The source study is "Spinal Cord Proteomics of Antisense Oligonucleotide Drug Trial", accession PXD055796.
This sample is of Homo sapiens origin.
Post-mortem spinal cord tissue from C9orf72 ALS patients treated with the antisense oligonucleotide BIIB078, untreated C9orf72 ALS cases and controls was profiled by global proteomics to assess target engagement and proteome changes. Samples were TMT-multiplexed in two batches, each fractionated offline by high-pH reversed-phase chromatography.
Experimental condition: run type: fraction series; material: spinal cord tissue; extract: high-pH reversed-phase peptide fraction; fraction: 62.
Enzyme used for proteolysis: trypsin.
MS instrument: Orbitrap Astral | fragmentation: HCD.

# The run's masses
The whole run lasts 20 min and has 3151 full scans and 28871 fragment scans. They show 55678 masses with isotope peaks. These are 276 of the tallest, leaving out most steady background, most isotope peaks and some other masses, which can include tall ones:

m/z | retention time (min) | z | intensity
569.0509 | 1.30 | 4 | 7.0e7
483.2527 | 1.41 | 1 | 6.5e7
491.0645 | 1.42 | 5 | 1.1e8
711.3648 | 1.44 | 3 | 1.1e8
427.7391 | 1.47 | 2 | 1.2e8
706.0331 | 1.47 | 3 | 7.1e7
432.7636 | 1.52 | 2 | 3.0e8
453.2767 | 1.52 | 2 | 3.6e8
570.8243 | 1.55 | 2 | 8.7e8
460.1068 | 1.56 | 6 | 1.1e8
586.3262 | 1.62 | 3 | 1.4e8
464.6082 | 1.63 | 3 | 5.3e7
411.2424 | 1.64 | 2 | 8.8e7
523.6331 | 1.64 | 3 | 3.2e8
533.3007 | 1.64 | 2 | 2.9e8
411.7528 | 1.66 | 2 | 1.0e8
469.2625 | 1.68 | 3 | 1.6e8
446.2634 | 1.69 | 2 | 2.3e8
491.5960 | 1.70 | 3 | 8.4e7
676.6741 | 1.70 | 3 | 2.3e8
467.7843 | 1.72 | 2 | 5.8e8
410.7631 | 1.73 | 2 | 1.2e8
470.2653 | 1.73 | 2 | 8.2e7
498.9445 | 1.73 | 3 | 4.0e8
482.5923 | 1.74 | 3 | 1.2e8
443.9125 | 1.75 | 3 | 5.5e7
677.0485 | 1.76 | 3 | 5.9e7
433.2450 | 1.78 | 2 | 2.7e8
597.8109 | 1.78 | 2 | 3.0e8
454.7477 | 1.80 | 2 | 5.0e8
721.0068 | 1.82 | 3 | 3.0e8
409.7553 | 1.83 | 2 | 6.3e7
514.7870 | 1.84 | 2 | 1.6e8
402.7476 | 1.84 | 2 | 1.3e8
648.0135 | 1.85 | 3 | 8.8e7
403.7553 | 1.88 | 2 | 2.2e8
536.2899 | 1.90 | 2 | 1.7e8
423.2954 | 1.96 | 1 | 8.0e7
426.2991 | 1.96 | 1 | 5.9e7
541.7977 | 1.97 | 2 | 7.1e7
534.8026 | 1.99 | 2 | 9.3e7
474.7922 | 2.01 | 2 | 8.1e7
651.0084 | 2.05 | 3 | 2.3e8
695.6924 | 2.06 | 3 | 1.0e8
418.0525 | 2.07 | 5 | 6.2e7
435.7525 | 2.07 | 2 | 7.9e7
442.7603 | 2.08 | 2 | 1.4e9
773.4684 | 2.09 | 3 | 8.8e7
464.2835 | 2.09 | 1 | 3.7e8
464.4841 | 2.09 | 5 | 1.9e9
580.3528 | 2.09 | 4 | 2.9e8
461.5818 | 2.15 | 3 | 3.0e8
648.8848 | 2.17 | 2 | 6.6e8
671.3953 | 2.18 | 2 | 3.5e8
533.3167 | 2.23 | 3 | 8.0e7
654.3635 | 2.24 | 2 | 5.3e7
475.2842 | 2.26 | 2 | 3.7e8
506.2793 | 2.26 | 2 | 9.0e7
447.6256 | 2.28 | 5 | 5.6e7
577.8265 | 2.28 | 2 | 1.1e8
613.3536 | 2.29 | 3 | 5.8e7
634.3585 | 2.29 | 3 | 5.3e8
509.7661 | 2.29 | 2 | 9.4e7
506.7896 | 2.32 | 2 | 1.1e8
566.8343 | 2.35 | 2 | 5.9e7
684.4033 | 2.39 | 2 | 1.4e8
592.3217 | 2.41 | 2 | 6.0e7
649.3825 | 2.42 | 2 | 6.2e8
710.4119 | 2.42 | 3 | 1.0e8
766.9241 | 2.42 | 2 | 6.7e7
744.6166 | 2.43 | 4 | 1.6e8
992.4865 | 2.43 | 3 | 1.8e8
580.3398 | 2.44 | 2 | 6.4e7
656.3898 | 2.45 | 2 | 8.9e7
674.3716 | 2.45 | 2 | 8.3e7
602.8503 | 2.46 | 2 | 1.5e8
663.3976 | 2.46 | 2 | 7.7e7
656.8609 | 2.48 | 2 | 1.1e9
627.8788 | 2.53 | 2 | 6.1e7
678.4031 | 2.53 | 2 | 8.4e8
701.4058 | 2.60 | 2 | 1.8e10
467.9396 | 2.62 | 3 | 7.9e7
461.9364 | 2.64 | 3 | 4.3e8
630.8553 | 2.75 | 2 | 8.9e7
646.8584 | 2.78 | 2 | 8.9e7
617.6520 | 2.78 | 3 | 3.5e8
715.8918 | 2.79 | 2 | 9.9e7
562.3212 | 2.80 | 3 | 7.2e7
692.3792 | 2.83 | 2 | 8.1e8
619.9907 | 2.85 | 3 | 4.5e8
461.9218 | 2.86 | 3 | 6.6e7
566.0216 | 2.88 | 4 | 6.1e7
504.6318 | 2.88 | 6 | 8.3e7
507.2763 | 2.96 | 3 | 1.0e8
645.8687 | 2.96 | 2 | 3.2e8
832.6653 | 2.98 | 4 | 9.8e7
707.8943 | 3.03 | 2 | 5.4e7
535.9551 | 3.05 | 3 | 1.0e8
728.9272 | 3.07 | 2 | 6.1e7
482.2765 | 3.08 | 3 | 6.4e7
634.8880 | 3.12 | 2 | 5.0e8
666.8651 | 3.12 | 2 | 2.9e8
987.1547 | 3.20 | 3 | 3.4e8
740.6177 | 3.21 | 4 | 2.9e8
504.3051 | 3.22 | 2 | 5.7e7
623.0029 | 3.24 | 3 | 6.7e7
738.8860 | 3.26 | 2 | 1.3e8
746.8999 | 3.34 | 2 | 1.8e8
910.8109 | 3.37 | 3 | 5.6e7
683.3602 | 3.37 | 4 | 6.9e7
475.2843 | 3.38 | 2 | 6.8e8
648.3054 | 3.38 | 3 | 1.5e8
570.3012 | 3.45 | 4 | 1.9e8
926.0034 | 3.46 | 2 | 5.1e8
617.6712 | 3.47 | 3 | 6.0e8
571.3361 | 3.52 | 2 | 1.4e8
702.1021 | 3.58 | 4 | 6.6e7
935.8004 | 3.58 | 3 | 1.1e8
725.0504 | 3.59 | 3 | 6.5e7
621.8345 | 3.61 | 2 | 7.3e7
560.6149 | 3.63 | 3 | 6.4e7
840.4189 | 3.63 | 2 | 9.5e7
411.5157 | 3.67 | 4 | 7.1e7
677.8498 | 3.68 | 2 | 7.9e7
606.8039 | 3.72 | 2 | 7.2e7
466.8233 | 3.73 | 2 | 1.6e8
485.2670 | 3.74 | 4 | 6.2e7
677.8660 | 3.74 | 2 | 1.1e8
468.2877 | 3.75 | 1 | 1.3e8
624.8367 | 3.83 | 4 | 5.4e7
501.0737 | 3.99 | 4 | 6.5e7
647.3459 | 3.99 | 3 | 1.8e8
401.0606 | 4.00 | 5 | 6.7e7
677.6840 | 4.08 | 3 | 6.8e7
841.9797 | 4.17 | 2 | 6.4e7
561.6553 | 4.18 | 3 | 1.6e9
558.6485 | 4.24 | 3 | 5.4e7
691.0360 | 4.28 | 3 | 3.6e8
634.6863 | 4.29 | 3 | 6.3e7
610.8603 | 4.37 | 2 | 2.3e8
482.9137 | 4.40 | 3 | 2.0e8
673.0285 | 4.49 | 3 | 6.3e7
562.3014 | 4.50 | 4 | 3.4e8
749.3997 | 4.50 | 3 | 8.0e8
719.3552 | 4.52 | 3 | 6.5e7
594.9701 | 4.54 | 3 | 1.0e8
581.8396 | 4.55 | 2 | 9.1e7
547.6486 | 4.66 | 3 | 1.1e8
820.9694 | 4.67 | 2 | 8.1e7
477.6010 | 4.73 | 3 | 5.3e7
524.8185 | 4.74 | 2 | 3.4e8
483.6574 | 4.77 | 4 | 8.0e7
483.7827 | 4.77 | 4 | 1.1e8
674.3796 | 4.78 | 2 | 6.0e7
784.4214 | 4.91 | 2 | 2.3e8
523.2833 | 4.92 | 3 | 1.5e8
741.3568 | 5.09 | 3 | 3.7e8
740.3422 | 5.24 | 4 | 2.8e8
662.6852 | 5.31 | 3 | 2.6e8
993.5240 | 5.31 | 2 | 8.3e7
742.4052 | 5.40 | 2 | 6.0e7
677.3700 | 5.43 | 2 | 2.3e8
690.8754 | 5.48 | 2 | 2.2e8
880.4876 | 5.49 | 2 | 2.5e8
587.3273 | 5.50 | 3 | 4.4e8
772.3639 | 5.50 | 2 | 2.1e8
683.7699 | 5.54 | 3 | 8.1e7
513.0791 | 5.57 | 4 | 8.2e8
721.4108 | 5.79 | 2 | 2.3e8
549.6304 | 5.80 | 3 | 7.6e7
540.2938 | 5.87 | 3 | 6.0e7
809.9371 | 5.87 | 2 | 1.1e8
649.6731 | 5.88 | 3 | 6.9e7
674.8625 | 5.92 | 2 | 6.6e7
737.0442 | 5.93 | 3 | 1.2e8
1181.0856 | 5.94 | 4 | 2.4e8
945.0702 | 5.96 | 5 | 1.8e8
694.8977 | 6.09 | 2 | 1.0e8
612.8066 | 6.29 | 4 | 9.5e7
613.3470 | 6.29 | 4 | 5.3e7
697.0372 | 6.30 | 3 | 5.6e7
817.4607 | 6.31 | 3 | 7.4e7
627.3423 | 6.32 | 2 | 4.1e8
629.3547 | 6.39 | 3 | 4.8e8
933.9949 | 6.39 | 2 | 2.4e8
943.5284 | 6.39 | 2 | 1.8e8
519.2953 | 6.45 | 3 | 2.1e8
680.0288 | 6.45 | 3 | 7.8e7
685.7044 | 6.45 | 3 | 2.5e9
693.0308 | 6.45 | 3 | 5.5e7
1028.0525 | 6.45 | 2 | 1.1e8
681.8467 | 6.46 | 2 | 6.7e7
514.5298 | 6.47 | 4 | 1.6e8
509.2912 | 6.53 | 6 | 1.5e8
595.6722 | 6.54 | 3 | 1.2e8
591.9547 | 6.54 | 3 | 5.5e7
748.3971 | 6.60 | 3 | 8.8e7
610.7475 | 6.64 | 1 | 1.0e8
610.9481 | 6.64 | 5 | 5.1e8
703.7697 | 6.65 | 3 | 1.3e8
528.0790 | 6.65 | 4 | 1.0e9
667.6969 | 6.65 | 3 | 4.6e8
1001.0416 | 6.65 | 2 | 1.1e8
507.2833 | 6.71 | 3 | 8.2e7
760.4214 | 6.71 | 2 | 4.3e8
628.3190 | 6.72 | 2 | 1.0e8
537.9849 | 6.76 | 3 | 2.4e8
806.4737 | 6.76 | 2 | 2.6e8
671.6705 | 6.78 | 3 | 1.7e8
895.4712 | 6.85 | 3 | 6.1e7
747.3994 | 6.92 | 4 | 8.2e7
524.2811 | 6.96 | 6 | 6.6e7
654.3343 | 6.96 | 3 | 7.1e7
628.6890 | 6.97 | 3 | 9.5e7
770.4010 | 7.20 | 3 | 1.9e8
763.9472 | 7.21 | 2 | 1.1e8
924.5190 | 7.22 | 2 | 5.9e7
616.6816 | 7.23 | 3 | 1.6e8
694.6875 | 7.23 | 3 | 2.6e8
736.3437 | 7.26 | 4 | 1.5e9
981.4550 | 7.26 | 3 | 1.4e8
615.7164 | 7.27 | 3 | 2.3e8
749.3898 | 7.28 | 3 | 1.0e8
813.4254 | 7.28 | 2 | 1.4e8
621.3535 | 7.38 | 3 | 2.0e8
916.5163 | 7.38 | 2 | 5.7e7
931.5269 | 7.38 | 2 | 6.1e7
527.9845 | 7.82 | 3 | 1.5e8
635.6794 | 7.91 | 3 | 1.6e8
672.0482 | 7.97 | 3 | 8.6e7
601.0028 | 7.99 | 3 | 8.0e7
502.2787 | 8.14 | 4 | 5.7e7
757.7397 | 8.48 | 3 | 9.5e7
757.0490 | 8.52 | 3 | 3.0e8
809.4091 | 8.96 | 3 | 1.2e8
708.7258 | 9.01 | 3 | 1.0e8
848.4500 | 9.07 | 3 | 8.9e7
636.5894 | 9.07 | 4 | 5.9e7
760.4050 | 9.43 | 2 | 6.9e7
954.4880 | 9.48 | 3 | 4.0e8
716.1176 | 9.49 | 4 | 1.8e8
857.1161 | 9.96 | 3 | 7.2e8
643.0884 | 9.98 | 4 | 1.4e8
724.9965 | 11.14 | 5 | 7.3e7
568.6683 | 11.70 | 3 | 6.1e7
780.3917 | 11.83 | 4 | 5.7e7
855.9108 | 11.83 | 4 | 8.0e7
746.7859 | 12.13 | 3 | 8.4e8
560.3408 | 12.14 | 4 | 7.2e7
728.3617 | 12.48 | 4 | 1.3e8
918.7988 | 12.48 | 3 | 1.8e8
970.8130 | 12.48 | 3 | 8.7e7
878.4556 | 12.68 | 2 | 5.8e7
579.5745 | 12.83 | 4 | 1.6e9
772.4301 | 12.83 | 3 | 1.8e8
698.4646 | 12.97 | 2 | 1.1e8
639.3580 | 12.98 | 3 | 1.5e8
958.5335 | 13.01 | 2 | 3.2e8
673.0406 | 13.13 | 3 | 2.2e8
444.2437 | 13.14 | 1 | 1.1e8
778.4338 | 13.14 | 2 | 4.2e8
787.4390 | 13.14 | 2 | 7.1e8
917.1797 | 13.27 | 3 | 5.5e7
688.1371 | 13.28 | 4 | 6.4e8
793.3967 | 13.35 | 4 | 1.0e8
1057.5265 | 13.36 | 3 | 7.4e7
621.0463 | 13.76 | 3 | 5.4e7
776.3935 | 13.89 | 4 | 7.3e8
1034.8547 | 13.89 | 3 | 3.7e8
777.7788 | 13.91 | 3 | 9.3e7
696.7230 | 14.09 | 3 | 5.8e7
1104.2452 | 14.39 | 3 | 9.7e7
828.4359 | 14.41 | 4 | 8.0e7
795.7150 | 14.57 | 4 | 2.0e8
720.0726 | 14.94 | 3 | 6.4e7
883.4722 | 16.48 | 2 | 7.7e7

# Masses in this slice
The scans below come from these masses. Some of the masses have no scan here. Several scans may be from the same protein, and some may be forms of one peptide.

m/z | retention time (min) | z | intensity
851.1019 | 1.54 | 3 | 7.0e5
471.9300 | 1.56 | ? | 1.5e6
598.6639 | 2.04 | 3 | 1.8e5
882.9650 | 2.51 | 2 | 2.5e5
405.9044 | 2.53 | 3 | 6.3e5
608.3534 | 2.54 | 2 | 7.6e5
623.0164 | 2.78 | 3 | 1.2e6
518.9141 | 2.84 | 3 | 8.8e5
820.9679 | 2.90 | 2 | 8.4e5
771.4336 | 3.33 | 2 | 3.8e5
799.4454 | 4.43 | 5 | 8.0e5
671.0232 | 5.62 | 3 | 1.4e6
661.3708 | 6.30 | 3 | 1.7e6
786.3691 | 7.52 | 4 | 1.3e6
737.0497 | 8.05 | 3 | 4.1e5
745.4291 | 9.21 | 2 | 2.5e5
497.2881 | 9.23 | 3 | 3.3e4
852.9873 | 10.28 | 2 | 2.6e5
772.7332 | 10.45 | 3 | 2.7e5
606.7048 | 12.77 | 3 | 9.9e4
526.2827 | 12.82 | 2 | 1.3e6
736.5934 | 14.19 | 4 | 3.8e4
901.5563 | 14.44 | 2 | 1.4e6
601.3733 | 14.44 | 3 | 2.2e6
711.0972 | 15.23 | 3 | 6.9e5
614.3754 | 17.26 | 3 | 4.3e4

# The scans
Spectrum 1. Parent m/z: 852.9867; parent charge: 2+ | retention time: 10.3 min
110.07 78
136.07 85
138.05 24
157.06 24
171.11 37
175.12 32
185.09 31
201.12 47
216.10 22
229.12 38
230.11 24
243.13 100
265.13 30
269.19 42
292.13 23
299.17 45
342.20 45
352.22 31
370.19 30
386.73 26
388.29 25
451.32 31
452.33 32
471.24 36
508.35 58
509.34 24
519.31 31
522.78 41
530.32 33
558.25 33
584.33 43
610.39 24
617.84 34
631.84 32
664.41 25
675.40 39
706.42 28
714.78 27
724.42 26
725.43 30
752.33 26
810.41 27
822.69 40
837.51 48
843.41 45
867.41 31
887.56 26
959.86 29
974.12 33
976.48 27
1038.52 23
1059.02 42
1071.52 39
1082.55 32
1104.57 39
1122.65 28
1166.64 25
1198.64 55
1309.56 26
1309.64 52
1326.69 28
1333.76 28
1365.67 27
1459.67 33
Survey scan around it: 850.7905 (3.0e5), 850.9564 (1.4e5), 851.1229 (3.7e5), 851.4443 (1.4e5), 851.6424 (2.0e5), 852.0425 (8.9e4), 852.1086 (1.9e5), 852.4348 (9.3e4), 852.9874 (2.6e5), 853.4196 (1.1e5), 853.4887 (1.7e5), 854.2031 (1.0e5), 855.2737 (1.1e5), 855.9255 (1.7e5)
Best hit: EVLELGQVLDTGK(+304.21), 98%
Fragment annotation:
a2	201.12
b2	229.12
b3	342.20
y1	451.32
b4	471.24
y2	508.35
b5	584.33
y4	724.42
y5	837.51

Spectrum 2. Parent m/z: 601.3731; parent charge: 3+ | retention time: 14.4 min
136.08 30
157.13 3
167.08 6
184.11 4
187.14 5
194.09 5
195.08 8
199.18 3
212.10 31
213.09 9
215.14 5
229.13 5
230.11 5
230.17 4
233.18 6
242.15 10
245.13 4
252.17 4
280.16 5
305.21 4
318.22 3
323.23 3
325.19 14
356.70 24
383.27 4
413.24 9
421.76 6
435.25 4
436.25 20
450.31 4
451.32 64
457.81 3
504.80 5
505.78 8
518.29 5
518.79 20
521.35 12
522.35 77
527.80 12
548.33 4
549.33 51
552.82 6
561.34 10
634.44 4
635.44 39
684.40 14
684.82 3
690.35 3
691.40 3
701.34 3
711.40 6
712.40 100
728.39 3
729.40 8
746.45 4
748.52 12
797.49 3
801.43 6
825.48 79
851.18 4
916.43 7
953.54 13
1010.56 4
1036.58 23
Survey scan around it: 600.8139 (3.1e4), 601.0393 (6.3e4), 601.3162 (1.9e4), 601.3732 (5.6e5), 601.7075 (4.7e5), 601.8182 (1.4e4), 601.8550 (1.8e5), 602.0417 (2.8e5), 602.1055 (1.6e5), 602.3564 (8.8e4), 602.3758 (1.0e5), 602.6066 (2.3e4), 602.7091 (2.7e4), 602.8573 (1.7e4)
Best hit: (+304.21)-MIYLQTLLAK(+304.21), 99%
Fragment annotation:
imm. Y	136.08
internal-TL-CO	187.14
internal-QT-H2O	212.10
internal-TL	215.14
internal-QT	230.11
internal-LQ	242.15
whole tag	305.21
y3++	318.22
b1	436.25
y1	451.32
internal-IYLQ	518.29
a2	521.35
y2	522.35
b2	549.33
y3	635.44
a3	684.40
b3	712.40
y4	748.52
a4	797.49
b4	825.48
b5	953.54
b6-H2O	1036.58

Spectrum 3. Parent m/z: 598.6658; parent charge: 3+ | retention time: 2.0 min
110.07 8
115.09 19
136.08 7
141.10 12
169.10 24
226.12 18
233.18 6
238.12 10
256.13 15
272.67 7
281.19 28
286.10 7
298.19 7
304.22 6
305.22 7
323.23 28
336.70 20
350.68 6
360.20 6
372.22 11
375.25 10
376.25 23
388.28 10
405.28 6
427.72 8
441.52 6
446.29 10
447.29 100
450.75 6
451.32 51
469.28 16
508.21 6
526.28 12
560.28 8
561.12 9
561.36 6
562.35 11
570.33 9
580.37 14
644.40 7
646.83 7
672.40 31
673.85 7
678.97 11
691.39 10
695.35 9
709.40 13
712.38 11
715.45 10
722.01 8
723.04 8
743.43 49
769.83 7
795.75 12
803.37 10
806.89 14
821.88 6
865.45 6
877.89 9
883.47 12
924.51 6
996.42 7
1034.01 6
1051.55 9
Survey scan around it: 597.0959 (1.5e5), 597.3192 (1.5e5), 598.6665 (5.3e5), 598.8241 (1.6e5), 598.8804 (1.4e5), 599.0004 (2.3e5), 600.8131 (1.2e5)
Best hit: (+304.21)-AAPQAPASSEEK(+304.21), 99%
Fragment annotation:
internal-PAS	256.13
whole tag	305.22
b1	376.25
b2	447.29
y1	451.32
y7++	526.28
y2-H2O	562.35
y2	580.37
b4	672.40
y3-H2O	691.39
y3	709.40
b5	743.43
y5-H2O	865.45
y5	883.47
y7	1051.55

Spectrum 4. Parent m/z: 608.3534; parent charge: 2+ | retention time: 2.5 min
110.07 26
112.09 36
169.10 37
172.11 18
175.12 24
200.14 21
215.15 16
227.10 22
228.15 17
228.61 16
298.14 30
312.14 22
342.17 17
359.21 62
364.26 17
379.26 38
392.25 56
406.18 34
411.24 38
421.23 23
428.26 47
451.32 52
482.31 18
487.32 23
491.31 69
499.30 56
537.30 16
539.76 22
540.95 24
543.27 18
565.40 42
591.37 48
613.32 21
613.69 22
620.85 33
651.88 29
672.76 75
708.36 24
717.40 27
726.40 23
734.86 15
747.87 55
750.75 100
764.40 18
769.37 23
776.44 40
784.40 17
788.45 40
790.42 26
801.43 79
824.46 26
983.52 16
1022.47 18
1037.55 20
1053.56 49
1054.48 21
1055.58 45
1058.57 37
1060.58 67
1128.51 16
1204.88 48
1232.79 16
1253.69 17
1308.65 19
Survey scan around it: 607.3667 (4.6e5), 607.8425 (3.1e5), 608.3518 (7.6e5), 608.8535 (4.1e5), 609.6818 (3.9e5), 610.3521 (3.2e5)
Best hit: (+304.21)-SVPEAPVGR, 98%
Fragment annotation:
imm. R-NH3	112.09
y1	175.12
internal-PEA	298.14
a1	364.26
b1	392.25
y4-NH3	411.24
y4	428.26
b2	491.31
y5	499.30
y7-NH3	708.36
b4	717.40
b5	788.45
y8	824.46

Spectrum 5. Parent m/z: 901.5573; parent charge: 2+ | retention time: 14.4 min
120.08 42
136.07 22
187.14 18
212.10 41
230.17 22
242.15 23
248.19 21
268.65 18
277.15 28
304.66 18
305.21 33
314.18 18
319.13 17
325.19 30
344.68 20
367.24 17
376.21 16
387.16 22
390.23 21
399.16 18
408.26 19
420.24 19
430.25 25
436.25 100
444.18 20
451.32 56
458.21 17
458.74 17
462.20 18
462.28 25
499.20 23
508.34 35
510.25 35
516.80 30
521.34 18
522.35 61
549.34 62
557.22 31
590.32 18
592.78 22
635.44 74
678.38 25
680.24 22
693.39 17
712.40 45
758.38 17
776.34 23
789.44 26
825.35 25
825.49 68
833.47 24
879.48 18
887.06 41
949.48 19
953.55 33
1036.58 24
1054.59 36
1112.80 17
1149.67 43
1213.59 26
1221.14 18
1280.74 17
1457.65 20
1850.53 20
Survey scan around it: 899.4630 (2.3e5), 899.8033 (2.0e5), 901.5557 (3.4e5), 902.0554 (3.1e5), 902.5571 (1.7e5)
Same neutral mass as scan 2, at another charge and at about the same time. The peaks in common include that scan's b1, b2, b3, b4, b5, y1, y2 and y3.
Best hit: (+304.21)-MIYLQTLLAK(+304.21), 99%
Fragment annotation:
imm. Y	136.07
whole tag	305.21
a1	408.26
b1	436.25
y1	451.32
a2	521.34
y2	522.35
b2	549.34
y3	635.44
b3	712.40
b4	825.49
b5	953.55
b6-H2O	1036.58
b6	1054.59
b7-H2O	1149.67
b8	1280.74

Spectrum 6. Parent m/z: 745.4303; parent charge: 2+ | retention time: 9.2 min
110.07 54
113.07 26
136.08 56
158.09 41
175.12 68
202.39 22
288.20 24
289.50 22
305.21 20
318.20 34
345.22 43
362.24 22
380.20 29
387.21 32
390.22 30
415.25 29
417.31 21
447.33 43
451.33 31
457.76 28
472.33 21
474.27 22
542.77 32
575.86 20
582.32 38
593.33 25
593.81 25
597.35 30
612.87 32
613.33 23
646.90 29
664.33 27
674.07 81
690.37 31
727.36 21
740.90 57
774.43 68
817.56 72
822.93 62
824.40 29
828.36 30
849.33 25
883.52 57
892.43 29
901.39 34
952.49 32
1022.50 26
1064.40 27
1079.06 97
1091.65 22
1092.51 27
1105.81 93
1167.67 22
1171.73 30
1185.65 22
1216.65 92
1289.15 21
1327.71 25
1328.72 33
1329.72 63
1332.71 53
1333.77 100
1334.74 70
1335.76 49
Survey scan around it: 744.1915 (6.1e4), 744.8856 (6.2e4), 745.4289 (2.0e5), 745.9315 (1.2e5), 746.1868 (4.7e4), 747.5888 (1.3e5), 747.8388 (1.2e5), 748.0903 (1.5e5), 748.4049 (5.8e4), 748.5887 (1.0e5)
Best hit: (+304.21)-GILEGELEGIR, 90%
Fragment annotation:
y1-NH3	158.09
y1	175.12
y2	288.20
y3	345.22
b1	362.24
y7++	387.21
a2	447.33
y4	474.27

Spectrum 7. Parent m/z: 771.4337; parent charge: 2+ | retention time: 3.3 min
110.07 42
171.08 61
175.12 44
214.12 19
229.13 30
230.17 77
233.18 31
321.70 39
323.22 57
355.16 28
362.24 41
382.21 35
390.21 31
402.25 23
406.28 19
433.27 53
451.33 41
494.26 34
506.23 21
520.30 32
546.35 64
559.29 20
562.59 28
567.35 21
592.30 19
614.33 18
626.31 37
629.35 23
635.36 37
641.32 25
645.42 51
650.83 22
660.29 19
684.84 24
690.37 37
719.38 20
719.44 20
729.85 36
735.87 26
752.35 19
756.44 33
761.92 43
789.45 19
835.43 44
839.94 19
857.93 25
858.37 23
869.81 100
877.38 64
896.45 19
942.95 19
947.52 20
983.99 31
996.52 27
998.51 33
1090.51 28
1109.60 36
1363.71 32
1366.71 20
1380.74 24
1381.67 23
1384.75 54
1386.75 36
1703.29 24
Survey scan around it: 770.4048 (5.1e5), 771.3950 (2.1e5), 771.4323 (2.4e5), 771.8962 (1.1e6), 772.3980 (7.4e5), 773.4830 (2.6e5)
Best hit: (+304.21)-QLVSDEDK(+304.21), 90%
Fragment annotation:
b1	433.27
y1	451.33
b2	546.35
b3	645.42
y6	996.52
y7	1109.60

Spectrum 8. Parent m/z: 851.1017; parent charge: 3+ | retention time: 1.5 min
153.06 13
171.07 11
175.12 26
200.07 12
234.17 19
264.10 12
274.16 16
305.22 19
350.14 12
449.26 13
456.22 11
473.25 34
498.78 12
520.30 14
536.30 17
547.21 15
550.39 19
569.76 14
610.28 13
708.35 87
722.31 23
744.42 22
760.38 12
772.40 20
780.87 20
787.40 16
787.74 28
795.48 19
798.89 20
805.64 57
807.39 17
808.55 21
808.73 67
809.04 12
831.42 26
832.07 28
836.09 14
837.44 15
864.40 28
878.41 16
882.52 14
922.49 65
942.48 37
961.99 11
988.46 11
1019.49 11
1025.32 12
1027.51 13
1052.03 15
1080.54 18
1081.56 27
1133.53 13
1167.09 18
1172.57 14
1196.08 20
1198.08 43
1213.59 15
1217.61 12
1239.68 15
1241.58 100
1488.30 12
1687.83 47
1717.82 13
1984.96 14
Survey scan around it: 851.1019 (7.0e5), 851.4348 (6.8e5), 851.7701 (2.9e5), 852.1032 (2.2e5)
Best hit: (+304.21)-GSSGDP(+15.99)GK(+304.21)P(+15.99)GEAGNAGVP(+15.99)GQR, 40%
Fragment annotation:
y1	175.12
b2	449.26
y4-NH3	456.22
y4	473.25
b3	536.30
b5	708.35
y14++	837.44
b7	878.41
y16++	922.49
y10	942.48
b15++	961.99
y19++	1052.03
y13	1241.58

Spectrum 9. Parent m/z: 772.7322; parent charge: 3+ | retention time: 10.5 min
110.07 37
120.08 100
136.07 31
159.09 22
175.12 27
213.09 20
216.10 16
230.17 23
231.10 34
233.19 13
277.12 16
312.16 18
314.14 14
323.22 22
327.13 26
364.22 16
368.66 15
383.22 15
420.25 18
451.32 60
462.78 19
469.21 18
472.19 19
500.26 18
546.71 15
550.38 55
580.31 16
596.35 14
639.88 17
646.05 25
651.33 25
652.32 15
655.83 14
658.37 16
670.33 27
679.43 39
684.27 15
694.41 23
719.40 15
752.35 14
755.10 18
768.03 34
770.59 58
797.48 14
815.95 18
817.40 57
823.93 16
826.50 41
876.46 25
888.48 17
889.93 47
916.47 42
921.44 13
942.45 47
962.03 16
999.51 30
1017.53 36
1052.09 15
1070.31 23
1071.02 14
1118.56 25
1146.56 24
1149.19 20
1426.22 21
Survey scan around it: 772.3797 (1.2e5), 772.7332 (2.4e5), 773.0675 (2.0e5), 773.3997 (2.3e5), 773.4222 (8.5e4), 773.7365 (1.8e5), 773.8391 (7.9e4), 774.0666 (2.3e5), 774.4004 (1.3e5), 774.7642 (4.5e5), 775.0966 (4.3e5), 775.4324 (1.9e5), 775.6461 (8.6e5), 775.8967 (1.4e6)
Best hit: (+304.21)-DYSFVTEENTFEVK(+304.21), 99%
Fragment annotation:
imm. F	120.08
imm. Y	136.07
b1	420.25
y1	451.32
y2	550.38
b3-H2O	652.32
b3	670.33
y3	679.43
b4	817.40
y11++	823.93
y4	826.50
a5	888.48
b5	916.47
b6-H2O	999.51
b6	1017.53
a7	1118.56
b7	1146.56

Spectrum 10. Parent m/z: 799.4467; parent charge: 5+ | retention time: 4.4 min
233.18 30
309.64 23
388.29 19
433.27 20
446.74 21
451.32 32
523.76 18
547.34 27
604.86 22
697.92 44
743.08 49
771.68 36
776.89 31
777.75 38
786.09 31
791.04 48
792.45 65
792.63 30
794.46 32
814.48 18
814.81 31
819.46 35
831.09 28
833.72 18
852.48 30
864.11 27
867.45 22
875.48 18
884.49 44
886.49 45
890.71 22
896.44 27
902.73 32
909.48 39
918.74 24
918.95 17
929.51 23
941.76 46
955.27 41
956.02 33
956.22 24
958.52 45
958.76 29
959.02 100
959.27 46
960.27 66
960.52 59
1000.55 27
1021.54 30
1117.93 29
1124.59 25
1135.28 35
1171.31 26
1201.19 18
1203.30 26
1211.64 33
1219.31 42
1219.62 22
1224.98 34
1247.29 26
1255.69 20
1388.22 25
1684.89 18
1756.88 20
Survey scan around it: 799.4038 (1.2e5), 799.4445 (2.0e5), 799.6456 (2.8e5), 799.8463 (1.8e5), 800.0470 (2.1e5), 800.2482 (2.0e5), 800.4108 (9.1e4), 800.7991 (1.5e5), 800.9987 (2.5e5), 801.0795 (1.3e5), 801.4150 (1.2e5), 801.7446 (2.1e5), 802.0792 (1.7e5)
Best hit: (+304.21)-QVEK(+304.21)N(+0.98)DDDQK(+304.21)IEQDGIK(+304.21)PEDK(+304.21), 40% or (+304.21)-QVEK(+304.21)NDDDQK(+304.21)IEQDGIK(+304.21)PEDK(+304.21) selected as M+1, 25% or (+304.21)-QVEK(+304.21)NDDDQ(+0.98)K(+304.21)IEQDGIK(+304.21)PEDK(+304.21), 5%
Fragment annotation, assuming the first:
b1	433.27
y1	451.32
b4++	547.34
y7++	697.92
b11+++	743.08
b12+++	786.09
y9++	819.46
y14+++	852.48
y10-NH3++	875.48

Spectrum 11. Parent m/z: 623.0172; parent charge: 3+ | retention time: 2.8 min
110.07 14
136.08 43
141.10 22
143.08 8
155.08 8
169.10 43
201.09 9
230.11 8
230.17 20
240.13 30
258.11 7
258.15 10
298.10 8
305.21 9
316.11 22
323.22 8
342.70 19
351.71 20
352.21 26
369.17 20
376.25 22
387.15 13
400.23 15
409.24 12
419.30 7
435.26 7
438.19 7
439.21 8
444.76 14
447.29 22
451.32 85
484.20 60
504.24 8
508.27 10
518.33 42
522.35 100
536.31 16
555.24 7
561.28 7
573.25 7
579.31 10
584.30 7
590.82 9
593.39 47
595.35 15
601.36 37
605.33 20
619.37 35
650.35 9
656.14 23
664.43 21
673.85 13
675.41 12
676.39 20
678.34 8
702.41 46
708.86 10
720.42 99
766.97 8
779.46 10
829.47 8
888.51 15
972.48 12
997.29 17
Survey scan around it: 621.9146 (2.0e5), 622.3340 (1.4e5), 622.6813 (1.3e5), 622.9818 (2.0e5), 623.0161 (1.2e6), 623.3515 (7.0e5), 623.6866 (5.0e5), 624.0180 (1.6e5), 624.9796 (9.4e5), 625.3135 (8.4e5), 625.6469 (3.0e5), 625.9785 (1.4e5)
Best hit: (+304.21)-AAATTPAAEDAAAK(+304.21), 99%
Fragment annotation:
internal-PA-CO	141.10
internal-AA	143.08
internal-PA	169.10
internal-AE	201.09
internal-PAA	240.13
internal-DAA	258.11
internal-AED-H2O	298.10
whole tag	305.21
internal-AED	316.11
internal-PAAE	369.17
b1	376.25
internal-AAED	387.15
a2	419.30
b2	447.29
y1	451.32
internal-PAAED	484.20
b3	518.33
y2	522.35
internal-PAAEDA	555.24
y3	593.39
b4-H2O	601.36
b4	619.37
y4	664.43
b5-H2O	702.41
b5	720.42
y5	779.46
b7	888.51

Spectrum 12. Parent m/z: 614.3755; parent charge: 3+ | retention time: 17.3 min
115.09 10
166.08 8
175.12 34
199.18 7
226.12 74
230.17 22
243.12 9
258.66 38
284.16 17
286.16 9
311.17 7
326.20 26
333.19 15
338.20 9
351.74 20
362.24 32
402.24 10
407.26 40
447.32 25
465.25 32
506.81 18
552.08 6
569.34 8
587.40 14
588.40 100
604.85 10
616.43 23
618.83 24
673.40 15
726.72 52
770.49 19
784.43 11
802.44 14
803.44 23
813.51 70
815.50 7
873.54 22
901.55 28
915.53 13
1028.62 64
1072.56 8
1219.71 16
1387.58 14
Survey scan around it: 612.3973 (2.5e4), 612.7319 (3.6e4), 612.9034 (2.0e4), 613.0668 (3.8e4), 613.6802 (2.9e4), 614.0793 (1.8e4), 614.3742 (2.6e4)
Best hit: (+304.21)-GLLPQILENLLSAR, 99%
Fragment annotation:
y1	175.12
y3	333.19
b1	362.24
a2	447.32
b3	588.40
y6	673.40
y7-H2O	784.43
y7	802.44
b5	813.51
y8	915.53
y9	1028.62

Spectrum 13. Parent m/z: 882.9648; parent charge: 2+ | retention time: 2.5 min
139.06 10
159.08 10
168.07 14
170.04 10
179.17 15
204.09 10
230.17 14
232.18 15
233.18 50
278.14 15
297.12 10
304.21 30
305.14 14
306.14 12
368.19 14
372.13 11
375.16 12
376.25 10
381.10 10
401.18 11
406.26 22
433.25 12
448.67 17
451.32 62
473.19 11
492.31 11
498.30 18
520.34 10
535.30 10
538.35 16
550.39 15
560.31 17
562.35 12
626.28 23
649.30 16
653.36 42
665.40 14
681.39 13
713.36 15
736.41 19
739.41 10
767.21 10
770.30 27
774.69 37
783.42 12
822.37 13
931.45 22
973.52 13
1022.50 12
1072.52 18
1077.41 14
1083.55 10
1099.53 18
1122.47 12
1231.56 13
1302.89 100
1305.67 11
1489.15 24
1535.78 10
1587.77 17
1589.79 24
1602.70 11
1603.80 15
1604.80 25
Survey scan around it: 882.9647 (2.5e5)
Best hit: (+304.21)-ETFTDSNQSK(+304.21), 85%
Fragment annotation:
a1	406.26
y1	451.32
y2-H2O	520.34
b2	535.30
y2	538.35
b4	783.42
y7	1083.55
b7	1099.53

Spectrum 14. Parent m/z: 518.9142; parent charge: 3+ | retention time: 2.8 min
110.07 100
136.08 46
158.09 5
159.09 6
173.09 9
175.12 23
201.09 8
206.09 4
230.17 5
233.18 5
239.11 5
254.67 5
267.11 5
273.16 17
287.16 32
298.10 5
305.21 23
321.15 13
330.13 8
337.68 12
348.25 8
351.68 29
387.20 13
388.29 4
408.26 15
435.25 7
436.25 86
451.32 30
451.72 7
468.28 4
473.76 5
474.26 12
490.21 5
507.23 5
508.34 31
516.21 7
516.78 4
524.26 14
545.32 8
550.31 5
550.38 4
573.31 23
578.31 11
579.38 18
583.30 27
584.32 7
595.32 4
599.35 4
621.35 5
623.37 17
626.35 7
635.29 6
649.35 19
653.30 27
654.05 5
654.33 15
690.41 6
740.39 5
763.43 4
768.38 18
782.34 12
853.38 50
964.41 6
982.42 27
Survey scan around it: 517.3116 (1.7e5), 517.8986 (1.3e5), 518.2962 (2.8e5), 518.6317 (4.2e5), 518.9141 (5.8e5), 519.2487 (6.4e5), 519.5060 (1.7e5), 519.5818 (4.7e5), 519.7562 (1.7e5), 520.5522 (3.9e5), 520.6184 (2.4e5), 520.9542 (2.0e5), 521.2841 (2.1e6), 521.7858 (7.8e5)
Best hit: no peptide assigned

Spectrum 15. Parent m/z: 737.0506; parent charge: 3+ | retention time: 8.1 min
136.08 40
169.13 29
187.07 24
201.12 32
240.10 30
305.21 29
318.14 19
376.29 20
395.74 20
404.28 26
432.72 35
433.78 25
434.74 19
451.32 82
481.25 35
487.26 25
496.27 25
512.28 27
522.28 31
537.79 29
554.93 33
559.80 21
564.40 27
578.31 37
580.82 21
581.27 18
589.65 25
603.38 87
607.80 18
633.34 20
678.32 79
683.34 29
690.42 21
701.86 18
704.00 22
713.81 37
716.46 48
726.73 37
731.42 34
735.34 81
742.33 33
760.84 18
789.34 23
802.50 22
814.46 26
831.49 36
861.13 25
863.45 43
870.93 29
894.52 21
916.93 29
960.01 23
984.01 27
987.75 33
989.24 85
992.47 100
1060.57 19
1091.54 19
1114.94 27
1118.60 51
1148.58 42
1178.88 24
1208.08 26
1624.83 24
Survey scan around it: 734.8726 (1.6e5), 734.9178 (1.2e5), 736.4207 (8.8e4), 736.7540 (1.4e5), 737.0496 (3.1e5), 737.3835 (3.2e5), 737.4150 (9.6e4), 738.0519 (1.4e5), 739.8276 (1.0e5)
Best hit: (+304.21)-VAQLDTEGVGSLGPGYEGR, 99%
Fragment annotation:
imm. Y	136.08
whole tag	305.21
internal-PGY	318.14
a1	376.29
b1	404.28
y5	581.27
b3	603.38
y6	678.32
b4	716.46
y7	735.34
b5-NH3	814.46
b5	831.49
y10	992.47
y11	1091.54
b8	1118.60
y12	1148.58

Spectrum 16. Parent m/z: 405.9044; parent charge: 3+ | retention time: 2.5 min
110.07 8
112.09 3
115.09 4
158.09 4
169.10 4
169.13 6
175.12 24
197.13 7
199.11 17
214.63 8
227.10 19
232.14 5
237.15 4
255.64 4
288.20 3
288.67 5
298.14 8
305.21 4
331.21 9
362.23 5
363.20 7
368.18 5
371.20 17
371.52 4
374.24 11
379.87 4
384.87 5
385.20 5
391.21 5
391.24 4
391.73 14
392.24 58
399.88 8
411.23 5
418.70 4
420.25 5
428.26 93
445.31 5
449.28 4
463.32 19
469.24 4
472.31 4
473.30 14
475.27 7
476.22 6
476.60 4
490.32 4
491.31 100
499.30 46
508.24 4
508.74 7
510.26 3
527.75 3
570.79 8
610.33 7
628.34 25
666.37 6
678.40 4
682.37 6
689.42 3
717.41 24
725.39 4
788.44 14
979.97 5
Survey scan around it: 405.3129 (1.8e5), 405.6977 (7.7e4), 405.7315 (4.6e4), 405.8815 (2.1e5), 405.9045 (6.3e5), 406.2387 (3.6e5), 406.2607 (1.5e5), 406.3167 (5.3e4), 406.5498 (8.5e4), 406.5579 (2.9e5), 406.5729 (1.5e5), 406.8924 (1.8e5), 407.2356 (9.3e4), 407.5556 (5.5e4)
Same neutral mass as scan 4, in a different charge state and at about the same time. The peaks in common include scan 4's b1, b2, b4, b5, y1, y4 and y5.
Best hit: (+304.21)-SVPEAPVGR, 99%
Fragment annotation:
imm. R-NH3	112.09
y1-NH3	158.09
internal-AP	169.10
internal-VP-CO	169.13
y1	175.12
internal-VP	197.13
internal-PE-CO	199.11
y4++	214.63
internal-PE	227.10
y2	232.14
internal-PEA	298.14
whole tag	305.21
y3	331.21
y7++	363.20
b1	392.24
y4-NH3	411.23
y4	428.26
a2	463.32
b2-H2O	473.30
b2	491.31
y5	499.30
y6-H2O	610.33
y6	628.34
b4	717.41
y7	725.39
b5	788.44

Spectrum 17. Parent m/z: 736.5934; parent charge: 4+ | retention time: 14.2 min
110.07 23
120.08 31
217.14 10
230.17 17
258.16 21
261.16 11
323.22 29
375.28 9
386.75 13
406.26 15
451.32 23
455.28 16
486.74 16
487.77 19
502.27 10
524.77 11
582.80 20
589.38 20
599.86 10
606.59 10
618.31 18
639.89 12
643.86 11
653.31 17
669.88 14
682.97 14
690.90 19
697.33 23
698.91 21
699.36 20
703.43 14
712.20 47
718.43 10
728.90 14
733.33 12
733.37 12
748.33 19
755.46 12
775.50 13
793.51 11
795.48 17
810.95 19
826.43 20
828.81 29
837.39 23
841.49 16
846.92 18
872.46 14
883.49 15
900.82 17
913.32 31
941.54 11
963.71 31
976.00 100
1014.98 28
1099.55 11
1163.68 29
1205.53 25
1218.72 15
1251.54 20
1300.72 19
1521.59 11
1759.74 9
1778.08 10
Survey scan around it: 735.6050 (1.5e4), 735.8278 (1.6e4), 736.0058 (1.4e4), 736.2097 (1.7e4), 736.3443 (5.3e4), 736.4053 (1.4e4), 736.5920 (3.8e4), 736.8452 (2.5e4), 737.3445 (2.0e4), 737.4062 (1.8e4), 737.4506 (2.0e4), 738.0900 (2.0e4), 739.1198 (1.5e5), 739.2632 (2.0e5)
Best hit: unidentified

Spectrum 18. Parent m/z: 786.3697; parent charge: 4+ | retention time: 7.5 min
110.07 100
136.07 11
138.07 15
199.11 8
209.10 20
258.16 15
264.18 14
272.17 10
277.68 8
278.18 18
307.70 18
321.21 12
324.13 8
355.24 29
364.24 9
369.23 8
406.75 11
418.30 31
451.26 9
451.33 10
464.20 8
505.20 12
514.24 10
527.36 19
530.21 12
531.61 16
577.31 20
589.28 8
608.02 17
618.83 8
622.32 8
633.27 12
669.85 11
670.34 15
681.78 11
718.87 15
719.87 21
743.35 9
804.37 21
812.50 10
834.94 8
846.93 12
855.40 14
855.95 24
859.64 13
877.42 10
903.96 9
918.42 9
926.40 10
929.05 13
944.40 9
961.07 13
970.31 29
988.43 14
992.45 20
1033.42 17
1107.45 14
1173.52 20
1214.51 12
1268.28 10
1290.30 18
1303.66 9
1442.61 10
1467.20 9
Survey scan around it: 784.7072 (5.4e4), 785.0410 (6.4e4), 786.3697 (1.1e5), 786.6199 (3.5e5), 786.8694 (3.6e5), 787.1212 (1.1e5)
Best hit: (+304.21)-LHSLGPEDEGVYHC(+57.02)APSAWVQHADY, 90%
Fragment annotation:
imm. H	110.07
imm. Y	136.07
b2++	278.18
internal-HAD	324.13
b4-H2O++	369.23
b5++	406.75
b1	418.30
y4	505.20
a2	527.36
b8++	577.31
y5	633.27
b10++	670.34
b11++	719.87
b19+++	804.37
b5	812.50
y7	918.42
y10	1173.52

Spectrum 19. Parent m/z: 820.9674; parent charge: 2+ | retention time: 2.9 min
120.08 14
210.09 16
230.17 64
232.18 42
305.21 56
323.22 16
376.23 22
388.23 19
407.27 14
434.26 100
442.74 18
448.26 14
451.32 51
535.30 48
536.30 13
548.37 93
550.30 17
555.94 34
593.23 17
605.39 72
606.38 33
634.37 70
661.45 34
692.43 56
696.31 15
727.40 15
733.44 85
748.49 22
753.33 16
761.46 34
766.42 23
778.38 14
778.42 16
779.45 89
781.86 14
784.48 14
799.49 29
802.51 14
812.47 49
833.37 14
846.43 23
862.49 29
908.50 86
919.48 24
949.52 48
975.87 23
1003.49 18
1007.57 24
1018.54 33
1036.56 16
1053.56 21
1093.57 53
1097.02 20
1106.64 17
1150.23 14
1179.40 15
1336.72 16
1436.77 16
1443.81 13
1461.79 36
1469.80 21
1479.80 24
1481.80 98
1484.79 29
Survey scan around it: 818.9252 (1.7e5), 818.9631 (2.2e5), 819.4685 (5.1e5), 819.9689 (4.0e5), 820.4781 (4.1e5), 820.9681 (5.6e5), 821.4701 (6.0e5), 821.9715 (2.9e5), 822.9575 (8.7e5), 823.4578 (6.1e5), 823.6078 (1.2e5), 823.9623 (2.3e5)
Best hit: (+304.21)-ETVVESSGPK(+304.21), 99%
Fragment annotation:
whole tag	305.21
b1	434.26
y1	451.32
b2	535.30
y2	548.37
y3	605.39
a3	606.38
b3	634.37
y4	692.43
b4	733.44
y5	779.45
b5	862.49
y6	908.50
b6	949.52
y7	1007.57
b7-H2O	1018.54
b7	1036.56
b8	1093.57
y8	1106.64

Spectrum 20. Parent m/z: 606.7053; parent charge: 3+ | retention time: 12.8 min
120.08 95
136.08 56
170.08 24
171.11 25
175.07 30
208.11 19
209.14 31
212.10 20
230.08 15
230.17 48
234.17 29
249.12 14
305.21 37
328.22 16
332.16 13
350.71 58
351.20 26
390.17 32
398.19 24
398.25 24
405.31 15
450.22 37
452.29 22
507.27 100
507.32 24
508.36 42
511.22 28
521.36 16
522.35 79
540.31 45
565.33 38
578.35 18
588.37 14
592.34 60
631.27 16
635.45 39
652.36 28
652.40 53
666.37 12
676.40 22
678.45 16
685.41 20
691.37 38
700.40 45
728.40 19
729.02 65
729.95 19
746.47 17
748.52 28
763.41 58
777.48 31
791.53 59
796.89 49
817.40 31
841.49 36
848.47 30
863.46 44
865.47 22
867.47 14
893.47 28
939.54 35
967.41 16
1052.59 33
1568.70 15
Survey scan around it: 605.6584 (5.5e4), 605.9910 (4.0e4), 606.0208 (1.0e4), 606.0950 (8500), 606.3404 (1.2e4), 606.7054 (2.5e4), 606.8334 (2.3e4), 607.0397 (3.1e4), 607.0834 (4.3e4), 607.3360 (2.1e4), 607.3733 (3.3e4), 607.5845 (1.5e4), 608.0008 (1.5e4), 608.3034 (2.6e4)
Compared with scan 5, this peptide measures about 15.99 Da heavier. The peaks in common include scan 5's y2 and y3. Shifted by that mass: scan 5's b2 to 565.33, b3 to 728.40, b4 to 841.49.
Best hit: (+304.21)-M(+15.99)IYLQTLLAK(+304.21), 99%
Fragment annotation:
imm. Y	136.08
whole tag	305.21
y2	522.35
b2	565.33
y3	635.45
a3	700.40
b3	728.40
y4	748.52
b4-CH4SO	777.48
b4	841.49
b6-H2O	1052.59

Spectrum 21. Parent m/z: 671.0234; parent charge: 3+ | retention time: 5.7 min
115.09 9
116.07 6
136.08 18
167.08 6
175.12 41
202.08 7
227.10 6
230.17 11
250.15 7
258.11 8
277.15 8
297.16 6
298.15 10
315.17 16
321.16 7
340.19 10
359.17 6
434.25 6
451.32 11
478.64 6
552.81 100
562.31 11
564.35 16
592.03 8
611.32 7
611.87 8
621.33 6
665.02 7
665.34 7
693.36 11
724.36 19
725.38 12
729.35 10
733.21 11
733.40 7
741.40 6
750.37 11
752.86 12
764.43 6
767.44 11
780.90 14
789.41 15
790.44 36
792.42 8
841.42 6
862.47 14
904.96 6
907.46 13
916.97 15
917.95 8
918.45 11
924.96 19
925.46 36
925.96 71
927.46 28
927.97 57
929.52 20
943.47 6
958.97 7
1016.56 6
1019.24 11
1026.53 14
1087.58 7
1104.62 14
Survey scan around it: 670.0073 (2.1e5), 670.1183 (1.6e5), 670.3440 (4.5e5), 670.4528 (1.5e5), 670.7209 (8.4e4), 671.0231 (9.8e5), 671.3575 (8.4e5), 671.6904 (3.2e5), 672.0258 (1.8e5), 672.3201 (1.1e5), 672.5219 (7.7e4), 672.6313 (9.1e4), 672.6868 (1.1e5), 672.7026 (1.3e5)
Best hit: (+304.21)-EQMVDASRPELLYR, 99%
Fragment annotation:
imm. Y	136.08
y1	175.12
internal-LY	277.15
y2-NH3	321.16
internal-PEL	340.19
internal-QMV	359.17
b1	434.25
y9++	552.81
b2	562.31
y4	564.35
b8++	611.32
precursor-H2O+++	665.02
precursor-NH3+++	665.34
b3	693.36
b10++	724.36
y12++	725.38
a4	764.43
b11++	780.90
y13++	789.41
y6	790.44
b4	792.42
b5	907.46
y7-NH3	929.52
y8-NH3	1016.56
y9-NH3	1087.58
y9	1104.62

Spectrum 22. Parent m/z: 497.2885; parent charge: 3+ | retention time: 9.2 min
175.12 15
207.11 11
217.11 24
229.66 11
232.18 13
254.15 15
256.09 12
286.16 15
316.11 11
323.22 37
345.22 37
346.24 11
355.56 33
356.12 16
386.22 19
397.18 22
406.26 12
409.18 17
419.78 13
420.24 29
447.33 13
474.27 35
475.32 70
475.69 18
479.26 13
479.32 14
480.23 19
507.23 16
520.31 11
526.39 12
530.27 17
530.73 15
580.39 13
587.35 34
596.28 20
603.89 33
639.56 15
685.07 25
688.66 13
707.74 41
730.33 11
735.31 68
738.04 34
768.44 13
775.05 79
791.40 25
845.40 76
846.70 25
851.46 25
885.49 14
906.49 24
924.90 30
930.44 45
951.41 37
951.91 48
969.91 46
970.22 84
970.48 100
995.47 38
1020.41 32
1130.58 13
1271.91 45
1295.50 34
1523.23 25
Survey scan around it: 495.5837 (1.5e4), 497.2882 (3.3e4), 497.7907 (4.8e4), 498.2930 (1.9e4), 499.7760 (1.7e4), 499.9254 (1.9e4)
The same neutral mass as scan 6, in a different charge state and at about the same time. The peaks in common include scan 6's y1, y3 and y4.
Best hit: (+304.21)-GILEGELEGIR, 90%
Fragment annotation:
y1	175.12
y3	345.22
a2	447.33
y4	474.27
b2	475.32
y5	587.35
b6-H2O	885.49

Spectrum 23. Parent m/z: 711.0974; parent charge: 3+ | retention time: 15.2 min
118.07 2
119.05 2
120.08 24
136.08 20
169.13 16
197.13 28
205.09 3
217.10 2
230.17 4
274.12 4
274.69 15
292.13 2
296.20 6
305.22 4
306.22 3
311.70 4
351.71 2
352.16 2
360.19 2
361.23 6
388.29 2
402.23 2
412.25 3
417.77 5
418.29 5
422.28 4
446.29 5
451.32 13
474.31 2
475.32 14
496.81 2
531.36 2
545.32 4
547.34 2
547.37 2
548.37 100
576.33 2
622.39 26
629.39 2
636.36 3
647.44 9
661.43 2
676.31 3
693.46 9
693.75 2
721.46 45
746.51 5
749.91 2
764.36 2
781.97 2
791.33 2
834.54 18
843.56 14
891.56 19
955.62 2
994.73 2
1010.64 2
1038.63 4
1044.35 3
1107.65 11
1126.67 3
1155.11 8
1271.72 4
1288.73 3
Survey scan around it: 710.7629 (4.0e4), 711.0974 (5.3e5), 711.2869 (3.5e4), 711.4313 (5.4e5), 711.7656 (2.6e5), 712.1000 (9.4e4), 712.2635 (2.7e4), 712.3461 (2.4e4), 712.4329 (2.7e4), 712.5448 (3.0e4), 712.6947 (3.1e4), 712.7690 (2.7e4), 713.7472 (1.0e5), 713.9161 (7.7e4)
Best hit: (+304.21)-GIFVIGFSYPVVPK(+304.21), 99%
Fragment annotation:
imm. F	120.08
imm. Y	136.08
internal-PV-CO	169.13
internal-PV	197.13
internal-GF	205.09
internal-GFS-H2O	274.12
y2++	274.69
internal-GFS	292.13
internal-PVV	296.20
internal-YPV	360.19
y5++	422.28
y1	451.32
b2	475.32
y7++	547.34
y2	548.37
b3	622.39
y3	647.44
a4	693.46
b4	721.46
y4	746.51
b5	834.54
y5	843.56
b6	891.56
a7	1010.64
b7	1038.63
b8-H2O	1107.65
b9	1288.73

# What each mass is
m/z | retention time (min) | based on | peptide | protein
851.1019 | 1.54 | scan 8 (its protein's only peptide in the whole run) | (+304.21)-GSSGDP(+15.99)GK(+304.21)P(+15.99)GEAGNAGVP(+15.99)GQR (only a guess) | COL5A2, if the peptide is right (rests on one peptide)
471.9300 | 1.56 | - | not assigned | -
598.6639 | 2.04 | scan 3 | (+304.21)-AAPQAPASSEEK(+304.21) | GAP43
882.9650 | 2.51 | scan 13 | (+304.21)-ETFTDSNQSK(+304.21) | PTPN13
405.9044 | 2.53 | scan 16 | (+304.21)-SVPEAPVGR | IGSF8
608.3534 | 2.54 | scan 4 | (+304.21)-SVPEAPVGR | IGSF8
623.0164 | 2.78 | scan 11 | (+304.21)-AAATTPAAEDAAAK(+304.21) | GAP43
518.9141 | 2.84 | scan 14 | not assigned | -
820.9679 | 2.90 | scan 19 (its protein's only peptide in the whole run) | (+304.21)-ETVVESSGPK(+304.21) | SPTA1 (rests on one peptide)
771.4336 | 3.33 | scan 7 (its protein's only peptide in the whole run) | (+304.21)-QLVSDEDK(+304.21) | MRPL3 (rests on one peptide)
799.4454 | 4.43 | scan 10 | (+304.21)-QVEK(+304.21)N(+0.98)DDDQK(+304.21)IEQDGIK(+304.21)PEDK(+304.21) (only a guess) | GAP43, if the peptide is right
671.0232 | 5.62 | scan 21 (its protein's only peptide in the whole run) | (+304.21)-EQMVDASRPELLYR | MGAT1 (rests on one peptide)
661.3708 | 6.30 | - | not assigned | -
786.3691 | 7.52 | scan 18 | (+304.21)-LHSLGPEDEGVYHC(+57.02)APSAWVQHADY | IGSF8
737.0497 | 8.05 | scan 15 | (+304.21)-VAQLDTEGVGSLGPGYEGR | IGSF8
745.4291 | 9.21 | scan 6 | (+304.21)-GILEGELEGIR | GCAT
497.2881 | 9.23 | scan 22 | (+304.21)-GILEGELEGIR | GCAT
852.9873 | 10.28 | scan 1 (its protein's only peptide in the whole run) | EVLELGQVLDTGK(+304.21) | CNPY4 (rests on one peptide)
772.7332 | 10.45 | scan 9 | (+304.21)-DYSFVTEENTFEVK(+304.21) | PTPN13
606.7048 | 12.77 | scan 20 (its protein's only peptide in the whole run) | (+304.21)-M(+15.99)IYLQTLLAK(+304.21) | BCR (rests on one peptide)
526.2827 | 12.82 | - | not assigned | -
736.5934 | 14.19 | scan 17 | not assigned | -
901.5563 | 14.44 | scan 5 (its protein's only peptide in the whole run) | (+304.21)-MIYLQTLLAK(+304.21) | BCR (rests on one peptide)
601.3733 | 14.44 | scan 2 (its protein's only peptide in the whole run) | (+304.21)-MIYLQTLLAK(+304.21) | BCR (rests on one peptide)
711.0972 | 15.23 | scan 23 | (+304.21)-GIFVIGFSYPVVPK(+304.21) | GCAT
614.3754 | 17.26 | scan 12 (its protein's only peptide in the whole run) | (+304.21)-GLLPQILENLLSAR | POLD1 (rests on one peptide)

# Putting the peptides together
- Scans 3 and 11: 2 peptides of Neuromodulin (GAP43, P17677). These scans cover residues 123-134 and 177-190 of its 238 residues. Scan 10 may belong here too.
- Scans 4, 15, 16 and 18: 3 peptides of Immunoglobulin superfamily member 8 (IGSF8, Q969P0). These scans cover residues 205-213, 359-377 and 531-555 of its 613 residues.
- Scans 6, 22 and 23: 2 peptides of 2-amino-3-ketobutyrate coenzyme A ligase, mitochondrial (GCAT, O75600). These scans cover residues 29-39 and 370-383 of its 419 residues.
- Scans 9 and 13: 2 peptides of Tyrosine-protein phosphatase non-receptor type 13 (PTPN13, Q12923). These scans cover residues 1294-1303 and 1490-1503 of its 2485 residues.